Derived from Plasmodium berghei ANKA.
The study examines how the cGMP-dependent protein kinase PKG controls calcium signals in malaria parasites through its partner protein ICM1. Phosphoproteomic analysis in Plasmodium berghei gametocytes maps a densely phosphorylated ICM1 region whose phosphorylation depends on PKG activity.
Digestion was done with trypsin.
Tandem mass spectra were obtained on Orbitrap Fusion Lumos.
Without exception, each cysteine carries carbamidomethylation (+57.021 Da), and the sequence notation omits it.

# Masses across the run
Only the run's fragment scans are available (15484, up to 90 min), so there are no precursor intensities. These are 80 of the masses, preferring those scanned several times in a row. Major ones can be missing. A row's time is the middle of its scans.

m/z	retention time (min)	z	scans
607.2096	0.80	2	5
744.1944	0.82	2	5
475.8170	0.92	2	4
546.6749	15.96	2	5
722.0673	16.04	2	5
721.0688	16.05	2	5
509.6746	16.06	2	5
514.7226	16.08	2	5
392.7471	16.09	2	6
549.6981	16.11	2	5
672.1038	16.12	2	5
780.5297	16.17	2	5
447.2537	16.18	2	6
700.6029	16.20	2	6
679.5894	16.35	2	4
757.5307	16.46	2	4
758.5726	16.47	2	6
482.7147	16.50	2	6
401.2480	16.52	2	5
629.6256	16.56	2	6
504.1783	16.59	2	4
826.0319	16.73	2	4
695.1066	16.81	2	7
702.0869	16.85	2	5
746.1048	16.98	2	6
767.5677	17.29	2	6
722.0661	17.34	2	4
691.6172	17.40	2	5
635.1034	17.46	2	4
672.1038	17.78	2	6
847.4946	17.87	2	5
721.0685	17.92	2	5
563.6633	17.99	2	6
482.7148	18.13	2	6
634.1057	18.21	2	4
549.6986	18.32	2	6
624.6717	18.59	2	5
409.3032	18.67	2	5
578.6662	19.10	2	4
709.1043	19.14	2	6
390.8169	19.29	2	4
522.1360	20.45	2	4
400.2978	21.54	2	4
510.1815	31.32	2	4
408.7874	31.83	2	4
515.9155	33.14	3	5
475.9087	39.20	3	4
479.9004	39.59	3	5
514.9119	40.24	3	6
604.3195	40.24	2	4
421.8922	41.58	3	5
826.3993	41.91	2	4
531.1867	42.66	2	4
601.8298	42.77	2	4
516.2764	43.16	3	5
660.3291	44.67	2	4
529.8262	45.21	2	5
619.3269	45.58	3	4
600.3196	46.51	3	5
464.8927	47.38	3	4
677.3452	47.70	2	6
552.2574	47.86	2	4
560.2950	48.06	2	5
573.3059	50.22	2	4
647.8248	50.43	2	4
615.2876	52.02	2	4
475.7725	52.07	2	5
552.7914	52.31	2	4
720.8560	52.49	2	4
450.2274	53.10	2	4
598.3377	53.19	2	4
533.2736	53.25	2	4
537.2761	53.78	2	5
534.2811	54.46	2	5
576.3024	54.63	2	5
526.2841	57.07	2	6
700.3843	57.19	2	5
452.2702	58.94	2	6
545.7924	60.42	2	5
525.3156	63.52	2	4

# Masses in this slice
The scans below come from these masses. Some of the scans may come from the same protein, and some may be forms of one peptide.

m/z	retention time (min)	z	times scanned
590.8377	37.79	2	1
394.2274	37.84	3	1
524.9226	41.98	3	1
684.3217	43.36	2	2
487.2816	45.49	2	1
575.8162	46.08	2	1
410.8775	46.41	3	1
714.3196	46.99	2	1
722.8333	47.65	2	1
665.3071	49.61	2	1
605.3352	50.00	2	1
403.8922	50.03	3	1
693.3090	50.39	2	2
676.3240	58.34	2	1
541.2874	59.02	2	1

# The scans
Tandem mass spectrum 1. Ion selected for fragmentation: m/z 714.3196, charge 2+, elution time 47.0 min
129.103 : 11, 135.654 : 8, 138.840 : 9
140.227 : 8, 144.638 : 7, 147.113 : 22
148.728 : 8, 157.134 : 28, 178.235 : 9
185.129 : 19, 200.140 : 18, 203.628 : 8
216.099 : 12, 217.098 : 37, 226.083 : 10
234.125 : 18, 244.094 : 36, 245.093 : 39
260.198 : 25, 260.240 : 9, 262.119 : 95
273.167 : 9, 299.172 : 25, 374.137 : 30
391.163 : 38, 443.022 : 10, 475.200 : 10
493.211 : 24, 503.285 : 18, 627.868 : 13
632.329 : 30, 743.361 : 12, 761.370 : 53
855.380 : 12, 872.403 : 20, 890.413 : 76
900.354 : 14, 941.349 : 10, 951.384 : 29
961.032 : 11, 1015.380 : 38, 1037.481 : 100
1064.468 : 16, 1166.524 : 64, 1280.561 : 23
Annotated peaks: 147.113 y(1) +K; 260.198 y(2) +I; 503.285 y(4) +NE; 632.329 y(5) +E; 761.370 y(6) +E; 890.413 y(7) +E; 1037.481 y(8) +F; 1166.524 y(9) +E; 1280.561 y(10) +N; 262.119 b(2) +FN; 391.163 b(3) +E; 129.103 y(1)-H2O; 743.361 y(6)-H2O; 872.403 y(7)-H2O; 245.093 b(2)-NH3; 374.137 b(3)-NH3; 234.125 a(2); 216.099 int NE-CO; 226.083 int NE-H2O; 244.094 int NE
First choice: FNEFEEENEIK [very strong]
Source protein: E1-E2 ATPase, putative (PBANKA_1361600, A0A509AQP0)

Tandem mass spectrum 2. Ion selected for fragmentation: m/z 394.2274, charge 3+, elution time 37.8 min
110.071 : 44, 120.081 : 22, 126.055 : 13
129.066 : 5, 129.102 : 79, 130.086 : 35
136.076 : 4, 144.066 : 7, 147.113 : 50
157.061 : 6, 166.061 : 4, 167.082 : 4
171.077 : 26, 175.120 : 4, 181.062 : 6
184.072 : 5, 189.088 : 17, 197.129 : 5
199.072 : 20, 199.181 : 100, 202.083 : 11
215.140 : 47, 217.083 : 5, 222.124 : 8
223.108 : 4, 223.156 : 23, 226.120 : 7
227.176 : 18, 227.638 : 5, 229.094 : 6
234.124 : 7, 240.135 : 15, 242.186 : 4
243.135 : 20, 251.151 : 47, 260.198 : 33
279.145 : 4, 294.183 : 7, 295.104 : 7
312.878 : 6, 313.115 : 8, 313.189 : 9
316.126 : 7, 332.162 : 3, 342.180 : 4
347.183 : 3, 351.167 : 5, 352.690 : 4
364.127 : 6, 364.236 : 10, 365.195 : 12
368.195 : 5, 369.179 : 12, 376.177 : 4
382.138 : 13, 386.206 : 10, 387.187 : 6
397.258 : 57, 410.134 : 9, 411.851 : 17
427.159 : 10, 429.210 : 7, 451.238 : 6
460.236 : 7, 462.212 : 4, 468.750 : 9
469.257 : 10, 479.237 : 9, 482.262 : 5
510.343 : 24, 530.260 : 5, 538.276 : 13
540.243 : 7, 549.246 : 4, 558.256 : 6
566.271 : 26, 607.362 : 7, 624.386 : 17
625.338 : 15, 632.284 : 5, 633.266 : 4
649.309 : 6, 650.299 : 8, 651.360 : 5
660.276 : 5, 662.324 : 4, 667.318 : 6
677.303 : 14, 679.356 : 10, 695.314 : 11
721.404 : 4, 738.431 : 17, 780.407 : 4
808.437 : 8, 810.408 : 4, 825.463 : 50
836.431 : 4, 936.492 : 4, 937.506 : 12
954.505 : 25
Annotated peaks: 147.113 y(1) +K; 260.198 y(2) +I; 397.258 y(3) +H; 510.343 y(4) +L; 624.386 y(5) +N; 738.431 y(6) +N; 825.463 y(7) +S; 954.505 y(8) +E; 227.176 b(2) +II; 129.102 y(1)-H2O; 130.086 y(1)-NH3; 242.186 y(2)-H2O; 607.362 y(5)-NH3; 721.404 y(6)-NH3; 808.437 y(7)-NH3; 936.492 y(8)-H2O; 468.750 y(8)-H2O++; 199.181 a(2); 316.126 int SNN; 342.180 int NNL; 364.236 int LHI; 365.195 int NLH; 429.210 int SNNL; 479.237 int NNLH; 110.071 imm. H
First choice: IIESNNLHIK [very strong]
Source protein: E1-E2 ATPase, putative (PBANKA_1361600, A0A509AQP0)

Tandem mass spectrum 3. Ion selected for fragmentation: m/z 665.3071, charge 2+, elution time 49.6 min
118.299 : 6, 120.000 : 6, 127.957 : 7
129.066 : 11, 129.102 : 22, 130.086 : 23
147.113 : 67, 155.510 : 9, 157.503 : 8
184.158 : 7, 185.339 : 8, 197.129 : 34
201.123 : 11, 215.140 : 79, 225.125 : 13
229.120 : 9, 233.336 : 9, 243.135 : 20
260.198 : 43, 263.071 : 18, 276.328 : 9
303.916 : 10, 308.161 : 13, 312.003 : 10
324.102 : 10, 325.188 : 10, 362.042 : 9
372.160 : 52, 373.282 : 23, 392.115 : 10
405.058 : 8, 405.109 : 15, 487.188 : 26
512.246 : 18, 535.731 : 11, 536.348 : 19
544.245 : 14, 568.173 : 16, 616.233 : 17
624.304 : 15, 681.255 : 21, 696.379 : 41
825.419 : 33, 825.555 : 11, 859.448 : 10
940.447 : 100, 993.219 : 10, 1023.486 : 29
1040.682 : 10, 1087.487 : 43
Annotated peaks: 147.113 y(1) +K; 260.198 y(2) +I; 373.282 y(3) +I; 536.348 y(4) +Y; 696.379 y(5) +C; 825.419 y(6) +E; 940.447 y(7) +D; 1087.487 y(8) +M[Oxidation]; 544.245 y(8)++; 243.135 b(2) +EI; 129.102 y(1)-H2O; 130.086 y(1)-NH3; 1023.486 y(8)-CH4SO; 512.246 y(8)-CH4SO++; 535.731 y(8)-NH3++; 225.125 b(2)-H2O; 372.160 b(3)-H2O; 487.188 b(4)-H2O; 616.233 b(5)-H2O; 215.140 a(2); 263.071 int M[Oxidation]D; 324.102 int CY; 392.115 int M[Oxidation]DE; 405.109 int DEC; 568.173 int DECY
First choice: EIM[Oxidation]DECYIIK [very strong]
Source protein: E1-E2 ATPase, putative (PBANKA_1361600, A0A509AQP0)

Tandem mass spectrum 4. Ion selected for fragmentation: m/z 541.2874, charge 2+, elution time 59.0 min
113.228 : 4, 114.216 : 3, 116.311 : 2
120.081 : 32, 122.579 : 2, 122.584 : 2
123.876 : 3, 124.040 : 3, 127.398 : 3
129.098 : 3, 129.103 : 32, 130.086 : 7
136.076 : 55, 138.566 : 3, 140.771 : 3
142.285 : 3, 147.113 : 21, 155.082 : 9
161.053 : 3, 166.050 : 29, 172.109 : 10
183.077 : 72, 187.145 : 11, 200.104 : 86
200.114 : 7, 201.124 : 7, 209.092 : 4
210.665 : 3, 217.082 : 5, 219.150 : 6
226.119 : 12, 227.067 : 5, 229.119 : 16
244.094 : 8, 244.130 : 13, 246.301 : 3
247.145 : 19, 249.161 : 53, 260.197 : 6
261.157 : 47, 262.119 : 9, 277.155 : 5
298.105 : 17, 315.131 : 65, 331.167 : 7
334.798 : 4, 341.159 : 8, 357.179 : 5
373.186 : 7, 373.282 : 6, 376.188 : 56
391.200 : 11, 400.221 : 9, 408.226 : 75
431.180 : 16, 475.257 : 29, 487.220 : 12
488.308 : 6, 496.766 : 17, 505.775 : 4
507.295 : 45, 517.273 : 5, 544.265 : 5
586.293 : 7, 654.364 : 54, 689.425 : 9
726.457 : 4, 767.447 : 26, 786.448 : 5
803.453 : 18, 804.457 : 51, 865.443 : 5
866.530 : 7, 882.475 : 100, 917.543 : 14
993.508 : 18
Annotated peaks: 147.113 y(1) +K; 261.157 y(2) +N; 408.226 y(3) +F; 507.295 y(4) +V; 654.364 y(5) +F; 767.447 y(6) +L; 882.475 y(7) +D; 505.775 y(8)++ +Q; 200.104 b(2) +AQ; 315.131 b(3) +D; 129.103 y(1)-H2O; 130.086 y(1)-NH3; 244.130 y(2)-NH3; 391.200 y(3)-NH3; 865.443 y(7)-NH3; 993.508 y(8)-NH3; 496.766 y(8)-H2O++; 183.077 b(2)-NH3; 298.105 b(3)-NH3; 172.109 a(2); 201.124 int DL-CO; 219.150 int FV-CO; 229.119 int DL; 244.094 int QD; 247.145 int FV; 262.119 int FN; 357.179 int QDL; 376.188 int DLF; 475.257 int DLFV; 120.081 imm. F
First choice: AQDLFVFNK [very strong]
Source protein: E1-E2 ATPase, putative (PBANKA_1361600, A0A509AQP0)

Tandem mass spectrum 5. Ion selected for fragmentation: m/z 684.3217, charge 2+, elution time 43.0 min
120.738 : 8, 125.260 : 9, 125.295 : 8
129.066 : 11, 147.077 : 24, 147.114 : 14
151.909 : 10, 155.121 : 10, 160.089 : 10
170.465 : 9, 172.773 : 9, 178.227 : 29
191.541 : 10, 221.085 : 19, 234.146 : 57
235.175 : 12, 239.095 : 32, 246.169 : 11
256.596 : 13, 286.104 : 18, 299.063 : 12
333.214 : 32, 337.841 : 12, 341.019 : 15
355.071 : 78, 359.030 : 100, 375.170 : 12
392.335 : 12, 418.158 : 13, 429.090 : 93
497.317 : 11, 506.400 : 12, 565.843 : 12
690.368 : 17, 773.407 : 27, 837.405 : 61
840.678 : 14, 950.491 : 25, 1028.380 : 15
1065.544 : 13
Annotated peaks: 147.114 y(1) +K; 234.146 y(2) +S; 333.214 y(3) +V; 690.368 y(6) +DEI; 837.405 y(7) +M[Oxidation]; 950.491 y(8) +L; 418.158 b(4); 773.407 y(7)-CH4SO; 286.104 b(3)-H2O; 147.077 a(2); 375.170 int NLM[Oxidation]
First choice: SSENLM[Oxidation]DEIVSK [very strong]
Source protein: E1-E2 ATPase, putative (PBANKA_1361600, A0A509AQP0)

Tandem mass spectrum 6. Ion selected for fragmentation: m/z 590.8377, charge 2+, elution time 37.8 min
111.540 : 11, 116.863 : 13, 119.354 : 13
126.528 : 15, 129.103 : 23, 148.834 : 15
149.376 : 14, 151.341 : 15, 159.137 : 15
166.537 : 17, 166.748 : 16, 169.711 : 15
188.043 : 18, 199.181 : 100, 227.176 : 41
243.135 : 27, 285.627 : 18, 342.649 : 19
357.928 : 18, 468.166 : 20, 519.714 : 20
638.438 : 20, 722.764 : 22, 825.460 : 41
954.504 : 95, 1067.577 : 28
The same neutral mass as scan 2, in a different charge state and at about the same time. The peaks in common include that scan's b(2), y(7) and y(8).
Annotated peaks: 825.460 y(7); 954.504 y(8) +E; 1067.577 y(9) +I; 227.176 b(2) +II; 129.103 y(1)-H2O; 199.181 a(2); 243.135 int IE
First choice: IIESNNLHIK [strong]
Source protein: E1-E2 ATPase, putative (PBANKA_1361600, A0A509AQP0)

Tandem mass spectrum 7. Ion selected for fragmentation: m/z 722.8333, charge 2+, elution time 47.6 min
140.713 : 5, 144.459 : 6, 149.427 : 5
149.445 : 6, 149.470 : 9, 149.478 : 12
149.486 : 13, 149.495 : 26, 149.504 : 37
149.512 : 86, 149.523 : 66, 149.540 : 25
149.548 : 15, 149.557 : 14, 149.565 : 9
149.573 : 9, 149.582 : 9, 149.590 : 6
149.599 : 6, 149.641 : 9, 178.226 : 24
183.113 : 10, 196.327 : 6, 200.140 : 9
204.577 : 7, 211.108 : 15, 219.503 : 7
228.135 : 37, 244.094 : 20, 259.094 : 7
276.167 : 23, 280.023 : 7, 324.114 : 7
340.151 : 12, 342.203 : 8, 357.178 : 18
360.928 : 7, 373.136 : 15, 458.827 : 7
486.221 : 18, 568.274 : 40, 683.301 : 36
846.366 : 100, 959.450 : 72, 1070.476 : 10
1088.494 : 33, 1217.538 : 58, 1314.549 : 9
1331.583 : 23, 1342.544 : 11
Annotated peaks: 276.167 y(2) +TR; 568.274 y(4) +YE; 683.301 y(5) +D; 846.366 y(6) +Y; 959.450 y(7) +L; 1088.494 y(8) +E; 1217.538 y(9) +E; 1331.583 y(10) +N; 228.135 b(2) +IN; 357.178 b(3) +E; 486.221 b(4) +E; 1070.476 y(8)-H2O; 1314.549 y(10)-NH3; 211.108 b(2)-NH3; 340.151 b(3)-NH3; 200.140 a(2); 244.094 int NE; 259.094 int EE; 373.136 int NEE
First choice: INEELYDYETR [very strong]
Source protein: E1-E2 ATPase, putative (PBANKA_1361600, A0A509AQP0)

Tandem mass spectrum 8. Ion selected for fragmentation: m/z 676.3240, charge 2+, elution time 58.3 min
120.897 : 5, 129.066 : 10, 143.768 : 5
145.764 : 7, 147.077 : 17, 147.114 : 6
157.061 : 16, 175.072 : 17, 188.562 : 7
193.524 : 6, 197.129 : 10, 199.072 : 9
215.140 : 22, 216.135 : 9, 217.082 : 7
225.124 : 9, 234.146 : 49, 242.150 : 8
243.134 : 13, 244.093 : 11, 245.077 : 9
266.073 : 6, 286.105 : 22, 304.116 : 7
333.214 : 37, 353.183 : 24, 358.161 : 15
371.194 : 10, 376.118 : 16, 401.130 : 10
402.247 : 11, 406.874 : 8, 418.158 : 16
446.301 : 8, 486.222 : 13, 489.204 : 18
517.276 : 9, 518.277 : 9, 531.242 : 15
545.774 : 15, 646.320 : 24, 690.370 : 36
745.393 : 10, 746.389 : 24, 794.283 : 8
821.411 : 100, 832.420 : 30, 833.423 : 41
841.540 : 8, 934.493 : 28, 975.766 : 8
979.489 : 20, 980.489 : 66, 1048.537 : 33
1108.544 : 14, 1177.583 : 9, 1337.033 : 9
Relative to scan 5, this peptide measures about 16.00 Da lighter. Recurring here: that scan's b(4), y(1), y(2), y(3) and y(6). Moved by the same mass: scan 5's y(7) to 821.411, y(8) to 934.493.
Annotated peaks: 147.114 y(1) +K; 234.146 y(2) +S; 333.214 y(3) +V; 446.301 y(4) +I; 690.370 y(6) +DE; 821.411 y(7) +M; 934.493 y(8) +L; 1048.537 y(9) +N; 1177.583 y(10) +E; 175.072 b(2) +SS; 304.116 b(3) +E; 418.158 b(4) +N; 531.242 b(5) +L; 216.135 y(2)-H2O; 157.061 b(2)-H2O; 286.105 b(3)-H2O; 401.130 b(4)-NH3; 147.077 a(2); 199.072 int SE-H2O; 217.082 int SE; 244.093 int EN; 245.077 int DE; 358.161 int DEI; 376.118 int MDE; 489.204 int LMDE
First choice: SSENLMDEIVSK [very strong]
Source protein: E1-E2 ATPase, putative (PBANKA_1361600, A0A509AQP0)
Further peaks fit a co-eluting peptide: ELQFSVEDINR, 2+, precursor 675.34. Ions: 243.134 b(2); 371.194 b(3); 402.247 y(3); 517.276 y(4); 646.320 y(5); 832.420 y(7); 979.489 y(8)

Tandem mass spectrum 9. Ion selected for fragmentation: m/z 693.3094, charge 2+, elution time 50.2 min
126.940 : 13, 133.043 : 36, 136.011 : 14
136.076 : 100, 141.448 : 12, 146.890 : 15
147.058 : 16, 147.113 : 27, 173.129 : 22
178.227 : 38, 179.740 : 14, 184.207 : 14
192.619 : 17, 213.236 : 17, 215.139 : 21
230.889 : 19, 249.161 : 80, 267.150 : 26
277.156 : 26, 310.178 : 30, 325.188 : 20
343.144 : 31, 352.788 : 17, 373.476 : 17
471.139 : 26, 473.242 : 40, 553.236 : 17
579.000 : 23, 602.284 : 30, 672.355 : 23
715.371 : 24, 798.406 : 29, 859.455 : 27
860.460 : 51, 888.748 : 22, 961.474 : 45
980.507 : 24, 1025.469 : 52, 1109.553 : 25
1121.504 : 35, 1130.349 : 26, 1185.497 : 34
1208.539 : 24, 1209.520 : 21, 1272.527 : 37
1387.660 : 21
Annotated peaks: 147.113 y(1) +K; 310.178 y(2) +Y; 473.242 y(3) +Y; 602.284 y(4) +E; 715.371 y(5) +I; 1025.469 y(7) +YM[Oxidation]; 1185.497 y(8) +C; 1272.527 y(9) +S; 798.406 y(6)-CH4SO; 961.474 y(7)-CH4SO; 1121.504 y(8)-CH4SO; 1208.539 y(9)-CH4SO; 343.144 b(3)-H2O; 173.129 a(2); 471.139 int CYM[Oxidation]; 553.236 int YM[Oxidation]IE; 133.043 imm. C(cam); 136.076 imm. Y
First choice: LSCYM[Oxidation]IEYYK [very strong]
Source protein: E1-E2 ATPase, putative (PBANKA_1361600, A0A509AQP0)

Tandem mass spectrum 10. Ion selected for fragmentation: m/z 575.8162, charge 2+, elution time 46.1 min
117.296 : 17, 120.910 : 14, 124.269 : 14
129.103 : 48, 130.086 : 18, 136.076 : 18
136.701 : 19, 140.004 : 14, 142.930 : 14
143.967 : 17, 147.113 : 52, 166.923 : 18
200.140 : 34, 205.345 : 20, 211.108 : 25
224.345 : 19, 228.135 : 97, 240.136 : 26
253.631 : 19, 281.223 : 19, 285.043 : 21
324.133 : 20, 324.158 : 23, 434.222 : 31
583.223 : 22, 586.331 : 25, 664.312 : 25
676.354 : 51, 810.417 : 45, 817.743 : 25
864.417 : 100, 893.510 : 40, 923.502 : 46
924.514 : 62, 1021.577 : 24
Annotated peaks: 147.113 y(1) +K; 586.331 y(4) +YYI; 810.417 y(6) +SH; 923.502 y(7) +I; 228.135 b(2) +LN; 129.103 y(1)-H2O; 130.086 y(1)-NH3; 211.108 b(2)-NH3; 200.140 a(2); 136.076 imm. Y
First choice: LNISHYYIK [strong]
Source protein: E1-E2 ATPase, putative (PBANKA_1361600, A0A509AQP0)

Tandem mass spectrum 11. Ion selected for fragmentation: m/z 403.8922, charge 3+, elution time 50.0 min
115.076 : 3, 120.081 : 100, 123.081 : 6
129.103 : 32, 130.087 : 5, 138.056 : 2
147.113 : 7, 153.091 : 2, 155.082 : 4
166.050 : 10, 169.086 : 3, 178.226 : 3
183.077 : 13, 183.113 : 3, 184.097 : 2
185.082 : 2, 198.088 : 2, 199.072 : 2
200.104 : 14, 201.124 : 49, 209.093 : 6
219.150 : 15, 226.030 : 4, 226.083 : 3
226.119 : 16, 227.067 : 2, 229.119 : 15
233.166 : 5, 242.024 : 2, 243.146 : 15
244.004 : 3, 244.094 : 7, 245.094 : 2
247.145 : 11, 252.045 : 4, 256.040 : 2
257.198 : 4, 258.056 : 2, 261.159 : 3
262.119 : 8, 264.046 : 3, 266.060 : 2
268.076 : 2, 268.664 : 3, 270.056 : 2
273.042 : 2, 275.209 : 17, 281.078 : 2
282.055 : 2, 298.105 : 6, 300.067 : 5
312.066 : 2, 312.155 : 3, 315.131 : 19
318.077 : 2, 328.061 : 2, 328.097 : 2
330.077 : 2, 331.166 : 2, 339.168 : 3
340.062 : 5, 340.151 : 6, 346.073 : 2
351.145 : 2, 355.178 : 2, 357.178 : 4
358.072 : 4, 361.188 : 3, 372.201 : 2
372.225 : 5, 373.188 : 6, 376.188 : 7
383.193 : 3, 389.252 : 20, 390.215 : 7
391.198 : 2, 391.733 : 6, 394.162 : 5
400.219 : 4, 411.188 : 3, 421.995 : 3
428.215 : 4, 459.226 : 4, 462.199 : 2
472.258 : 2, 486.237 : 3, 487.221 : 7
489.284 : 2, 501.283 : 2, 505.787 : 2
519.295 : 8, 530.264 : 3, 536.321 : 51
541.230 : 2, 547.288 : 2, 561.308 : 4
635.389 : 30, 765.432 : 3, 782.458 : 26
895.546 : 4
Relative to scan 4, this peptide measures about 128.09 Da heavier. Recurring here: scan 4's b(2), b(3) and y(1). Shifted by that mass: scan 4's y(2) to 389.252 (y(3) here), y(3) to 536.321 (y(4) here), y(4) to 635.389 (y(5) here), y(5) to 782.458 (y(6) here), y(6) to 895.546 (y(7) here).
Annotated peaks: 147.113 y(1) +K; 275.209 y(2) +K; 389.252 y(3) +N; 536.321 y(4) +F; 268.664 y(4)++; 635.389 y(5) +V; 782.458 y(6) +F; 391.733 y(6)++; 895.546 y(7) +L; 505.787 y(8)++ +D; 200.104 b(2) +AQ; 315.131 b(3) +D; 428.215 b(4) +L; 129.103 y(1)-H2O; 130.087 y(1)-NH3; 257.198 y(2)-H2O; 372.225 y(3)-NH3; 519.295 y(4)-NH3; 765.432 y(6)-NH3; 561.308 y(9)-NH3++; 183.077 b(2)-NH3; 298.105 b(3)-NH3; 411.188 b(4)-NH3; 400.219 a(4); 201.124 int DL-CO; 219.150 int FV-CO; 229.119 int DL; 233.166 int LF-CO; 243.146 int NK; 244.094 int QD; 247.145 int FV; 261.159 int LF; 262.119 int FN; 357.178 int QDL; 361.188 int VFN; 376.188 int DLF; 390.215 int FNK; 489.284 int VFNK; 120.081 imm. F
First choice: AQDLFVFNKK [very strong]
Source protein: E1-E2 ATPase, putative (PBANKA_1361600, A0A509AQP0)

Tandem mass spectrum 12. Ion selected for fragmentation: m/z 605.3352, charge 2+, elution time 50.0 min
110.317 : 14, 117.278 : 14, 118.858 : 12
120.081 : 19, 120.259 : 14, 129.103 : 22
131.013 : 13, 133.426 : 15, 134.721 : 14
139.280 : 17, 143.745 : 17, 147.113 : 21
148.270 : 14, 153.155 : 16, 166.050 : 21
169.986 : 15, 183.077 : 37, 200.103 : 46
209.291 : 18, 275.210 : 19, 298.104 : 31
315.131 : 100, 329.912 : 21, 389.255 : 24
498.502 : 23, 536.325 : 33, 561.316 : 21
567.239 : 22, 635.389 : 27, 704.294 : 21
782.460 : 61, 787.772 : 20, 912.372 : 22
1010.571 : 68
Same neutral mass as scan 11, in a different charge state and at about the same time. Shared peaks include that scan's b(2), b(3), y(1), y(2), y(3), y(4), y(5) and y(6).
Annotated peaks: 147.113 y(1) +K; 275.210 y(2) +K; 389.255 y(3) +N; 536.325 y(4) +F; 635.389 y(5) +V; 782.460 y(6) +F; 1010.571 y(8) +DL; 200.103 b(2) +AQ; 315.131 b(3) +D; 129.103 y(1)-H2O; 183.077 b(2)-NH3; 298.104 b(3)-NH3; 120.081 imm. F
First choice: AQDLFVFNKK [very strong]
Source protein: E1-E2 ATPase, putative (PBANKA_1361600, A0A509AQP0)

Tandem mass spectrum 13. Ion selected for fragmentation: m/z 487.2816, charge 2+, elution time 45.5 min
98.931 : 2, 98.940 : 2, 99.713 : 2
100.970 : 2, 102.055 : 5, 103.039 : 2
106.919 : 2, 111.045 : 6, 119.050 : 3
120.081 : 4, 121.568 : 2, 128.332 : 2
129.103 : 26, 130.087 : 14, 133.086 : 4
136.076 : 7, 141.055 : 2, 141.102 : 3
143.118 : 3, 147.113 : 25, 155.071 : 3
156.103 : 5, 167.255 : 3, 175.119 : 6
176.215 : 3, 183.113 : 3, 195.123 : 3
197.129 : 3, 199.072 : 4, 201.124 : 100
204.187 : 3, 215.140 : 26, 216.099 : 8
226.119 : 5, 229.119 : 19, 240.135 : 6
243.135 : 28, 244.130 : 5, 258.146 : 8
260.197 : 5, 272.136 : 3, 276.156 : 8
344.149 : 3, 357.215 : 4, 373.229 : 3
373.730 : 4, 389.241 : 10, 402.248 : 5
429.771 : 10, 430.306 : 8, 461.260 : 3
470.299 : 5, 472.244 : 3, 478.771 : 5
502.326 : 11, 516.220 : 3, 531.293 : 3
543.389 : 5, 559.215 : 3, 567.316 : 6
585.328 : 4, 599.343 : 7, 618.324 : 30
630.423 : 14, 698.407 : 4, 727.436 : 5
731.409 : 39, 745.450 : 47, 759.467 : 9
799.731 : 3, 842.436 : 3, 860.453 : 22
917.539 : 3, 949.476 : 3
Annotated peaks: 147.113 y(1) +K; 276.156 y(2) +E; 389.241 y(3) +L; 502.326 y(4) +L; 630.423 y(5) +K; 745.450 y(6) +D; 373.229 y(6)++; 429.771 y(7)++ +I; 229.119 b(2) +DI; 344.149 b(3) +D; 472.244 b(4) +K; 585.328 b(5) +L; 698.407 b(6) +L; 129.103 y(1)-H2O; 130.087 y(1)-NH3; 258.146 y(2)-H2O; 727.436 y(6)-H2O; 567.316 b(5)-H2O; 201.124 a(2); 478.771 prec-NH3++; 215.140 int LE-CO; 243.135 int LE; 244.130 int DK; 357.215 int IDK; 470.299 int IDKL; 102.055 imm. E
First choice: DIDKLLEK [very strong]
Source protein: E1-E2 ATPase, putative (PBANKA_1361600, A0A509AQP0)

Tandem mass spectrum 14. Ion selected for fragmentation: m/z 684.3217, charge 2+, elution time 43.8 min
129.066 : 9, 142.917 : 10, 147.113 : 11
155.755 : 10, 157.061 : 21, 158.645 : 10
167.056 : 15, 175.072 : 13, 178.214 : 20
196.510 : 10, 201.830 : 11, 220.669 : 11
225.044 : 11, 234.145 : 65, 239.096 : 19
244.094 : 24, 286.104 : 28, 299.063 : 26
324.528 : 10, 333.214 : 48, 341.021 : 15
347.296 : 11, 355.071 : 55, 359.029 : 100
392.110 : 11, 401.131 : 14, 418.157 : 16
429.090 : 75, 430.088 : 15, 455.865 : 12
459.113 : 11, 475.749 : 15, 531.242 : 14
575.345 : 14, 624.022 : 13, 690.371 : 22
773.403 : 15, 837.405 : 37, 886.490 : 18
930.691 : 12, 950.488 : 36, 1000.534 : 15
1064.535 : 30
Same precursor as scan 5. The peaks in common include scan 5's b(4), y(1), y(2), y(3), y(6), y(7) and y(8).
Annotated peaks: 147.113 y(1) +K; 234.145 y(2) +S; 333.214 y(3) +V; 575.345 y(5) +EI; 690.371 y(6) +D; 837.405 y(7) +M[Oxidation]; 950.488 y(8) +L; 475.749 y(8)++; 1064.535 y(9) +N; 175.072 b(2) +SS; 418.157 b(4) +EN; 531.242 b(5) +L; 773.403 y(7)-CH4SO; 886.490 y(8)-CH4SO; 1000.534 y(9)-CH4SO; 157.061 b(2)-H2O; 286.104 b(3)-H2O; 401.131 b(4)-NH3; 244.094 int EN; 392.110 int M[Oxidation]DE
First choice: SSENLM[Oxidation]DEIVSK [very strong]
Source protein: E1-E2 ATPase, putative (PBANKA_1361600, A0A509AQP0)

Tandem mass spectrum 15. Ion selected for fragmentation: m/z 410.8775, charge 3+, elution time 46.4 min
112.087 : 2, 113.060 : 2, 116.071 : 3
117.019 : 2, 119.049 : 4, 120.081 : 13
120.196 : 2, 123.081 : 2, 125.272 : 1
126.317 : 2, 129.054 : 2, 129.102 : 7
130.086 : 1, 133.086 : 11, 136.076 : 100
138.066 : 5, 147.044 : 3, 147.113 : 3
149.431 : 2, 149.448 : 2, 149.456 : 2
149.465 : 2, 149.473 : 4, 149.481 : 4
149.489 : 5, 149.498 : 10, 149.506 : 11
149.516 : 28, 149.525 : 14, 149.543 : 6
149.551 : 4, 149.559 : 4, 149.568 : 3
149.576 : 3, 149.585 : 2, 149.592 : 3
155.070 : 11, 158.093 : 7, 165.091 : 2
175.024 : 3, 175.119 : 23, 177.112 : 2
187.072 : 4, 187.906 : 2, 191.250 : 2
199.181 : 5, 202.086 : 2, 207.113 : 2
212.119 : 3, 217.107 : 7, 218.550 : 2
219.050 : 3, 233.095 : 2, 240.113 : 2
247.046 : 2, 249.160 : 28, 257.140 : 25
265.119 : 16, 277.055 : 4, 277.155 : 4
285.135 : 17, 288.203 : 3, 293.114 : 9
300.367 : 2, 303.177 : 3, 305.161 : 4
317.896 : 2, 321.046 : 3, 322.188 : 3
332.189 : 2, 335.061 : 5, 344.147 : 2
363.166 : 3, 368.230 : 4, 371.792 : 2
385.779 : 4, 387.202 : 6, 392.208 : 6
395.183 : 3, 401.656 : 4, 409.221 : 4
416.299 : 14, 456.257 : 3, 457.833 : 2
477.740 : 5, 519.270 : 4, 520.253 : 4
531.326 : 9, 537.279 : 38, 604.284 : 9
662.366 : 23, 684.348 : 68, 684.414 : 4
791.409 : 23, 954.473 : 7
Annotated peaks: 175.119 y(1) +R; 288.203 y(2) +L; 416.299 y(3) +K; 531.326 y(4) +D; 662.366 y(5) +M; 791.409 y(6) +E; 954.473 y(7) +Y; 477.740 y(7)++; 277.155 b(2) +YI; 158.093 y(1)-NH3; 387.202 y(6)-H2O++; 249.160 a(2); 112.087 imm. R-NH3; 136.076 imm. Y
First choice: YIYEMDKLR [very strong]
Source protein: E1-E2 ATPase, putative (PBANKA_1361600, A0A509AQP0)

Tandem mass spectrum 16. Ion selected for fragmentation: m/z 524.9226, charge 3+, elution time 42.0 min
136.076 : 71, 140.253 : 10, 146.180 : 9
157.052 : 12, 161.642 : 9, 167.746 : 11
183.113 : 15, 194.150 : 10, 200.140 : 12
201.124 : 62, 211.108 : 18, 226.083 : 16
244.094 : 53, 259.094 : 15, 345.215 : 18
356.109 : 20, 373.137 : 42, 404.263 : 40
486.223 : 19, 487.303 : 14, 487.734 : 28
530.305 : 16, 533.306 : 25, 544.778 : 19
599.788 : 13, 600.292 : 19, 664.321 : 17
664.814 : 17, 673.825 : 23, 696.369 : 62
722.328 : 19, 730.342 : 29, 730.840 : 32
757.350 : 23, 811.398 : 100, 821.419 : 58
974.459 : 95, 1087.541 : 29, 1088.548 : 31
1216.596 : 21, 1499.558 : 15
Relative to scan 7, the neutral mass is about 128.09 Da heavier. Shared peaks include that scan's b(4). Moved by the same mass: scan 7's y(2) to 404.263 (y(3) here), y(4) to 696.369 (y(5) here), y(5) to 811.398 (y(6) here), y(6) to 974.459 (y(7) here), y(7) to 1087.541 (y(8) here).
Annotated peaks: 404.263 y(3) +TRK; 533.306 y(4) +E; 696.369 y(5) +Y; 811.398 y(6) +D; 974.459 y(7) +Y; 487.734 y(7)++; 1087.541 y(8) +L; 1216.596 y(9) +E; 730.342 y(11)++ +NE; 486.223 b(4); 599.788 y(9)-H2O++; 664.321 y(10)-H2O++; 664.814 y(10)-NH3++; 211.108 b(2)-NH3; 200.140 a(2); 226.083 int NE-H2O; 244.094 int NE; 259.094 int EE; 373.137 int NEE; 136.076 imm. Y; 600.292 y(9)-H2O++ iso1; 730.840 y(11)++ iso1; 1088.548 y(8) iso1
First choice: INEELYDYETRK [very strong]
Source protein: E1-E2 ATPase, putative (PBANKA_1361600, A0A509AQP0)

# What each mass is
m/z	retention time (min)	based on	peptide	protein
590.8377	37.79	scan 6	IIESNNLHIK	E1-E2 ATPase, putative (A0A509AQP0)
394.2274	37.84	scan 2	IIESNNLHIK	E1-E2 ATPase, putative (A0A509AQP0)
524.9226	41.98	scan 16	INEELYDYETRK	E1-E2 ATPase, putative (A0A509AQP0)
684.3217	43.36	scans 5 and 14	SSENLM[Oxidation]DEIVSK	E1-E2 ATPase, putative (A0A509AQP0)
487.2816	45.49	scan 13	DIDKLLEK	E1-E2 ATPase, putative (A0A509AQP0)
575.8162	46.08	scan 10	LNISHYYIK	E1-E2 ATPase, putative (A0A509AQP0)
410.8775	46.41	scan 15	YIYEMDKLR	E1-E2 ATPase, putative (A0A509AQP0)
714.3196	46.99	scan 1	FNEFEEENEIK	E1-E2 ATPase, putative (A0A509AQP0)
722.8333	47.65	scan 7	INEELYDYETR	E1-E2 ATPase, putative (A0A509AQP0)
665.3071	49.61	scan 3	EIM[Oxidation]DECYIIK	E1-E2 ATPase, putative (A0A509AQP0)
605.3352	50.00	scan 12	AQDLFVFNKK	E1-E2 ATPase, putative (A0A509AQP0)
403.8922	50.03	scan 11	AQDLFVFNKK	E1-E2 ATPase, putative (A0A509AQP0)
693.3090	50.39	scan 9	LSCYM[Oxidation]IEYYK	E1-E2 ATPase, putative (A0A509AQP0)
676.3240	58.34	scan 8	SSENLMDEIVSK	E1-E2 ATPase, putative (A0A509AQP0)
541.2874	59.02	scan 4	AQDLFVFNK	E1-E2 ATPase, putative (A0A509AQP0)

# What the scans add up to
- Scans 1, 2, 3, 4, 5, 6, 7, 8, 9, 10, 11, 12, 13, 14, 15 and 16: 12 peptides of E1-E2 ATPase, putative (PBANKA_1361600, A0A509AQP0). These scans cover residues 39-50, 104-114, 150-159, 308-319, 323-332, 468-476, 707-716, 827-835, 913-920 and 1005-1014 of its 1686 residues.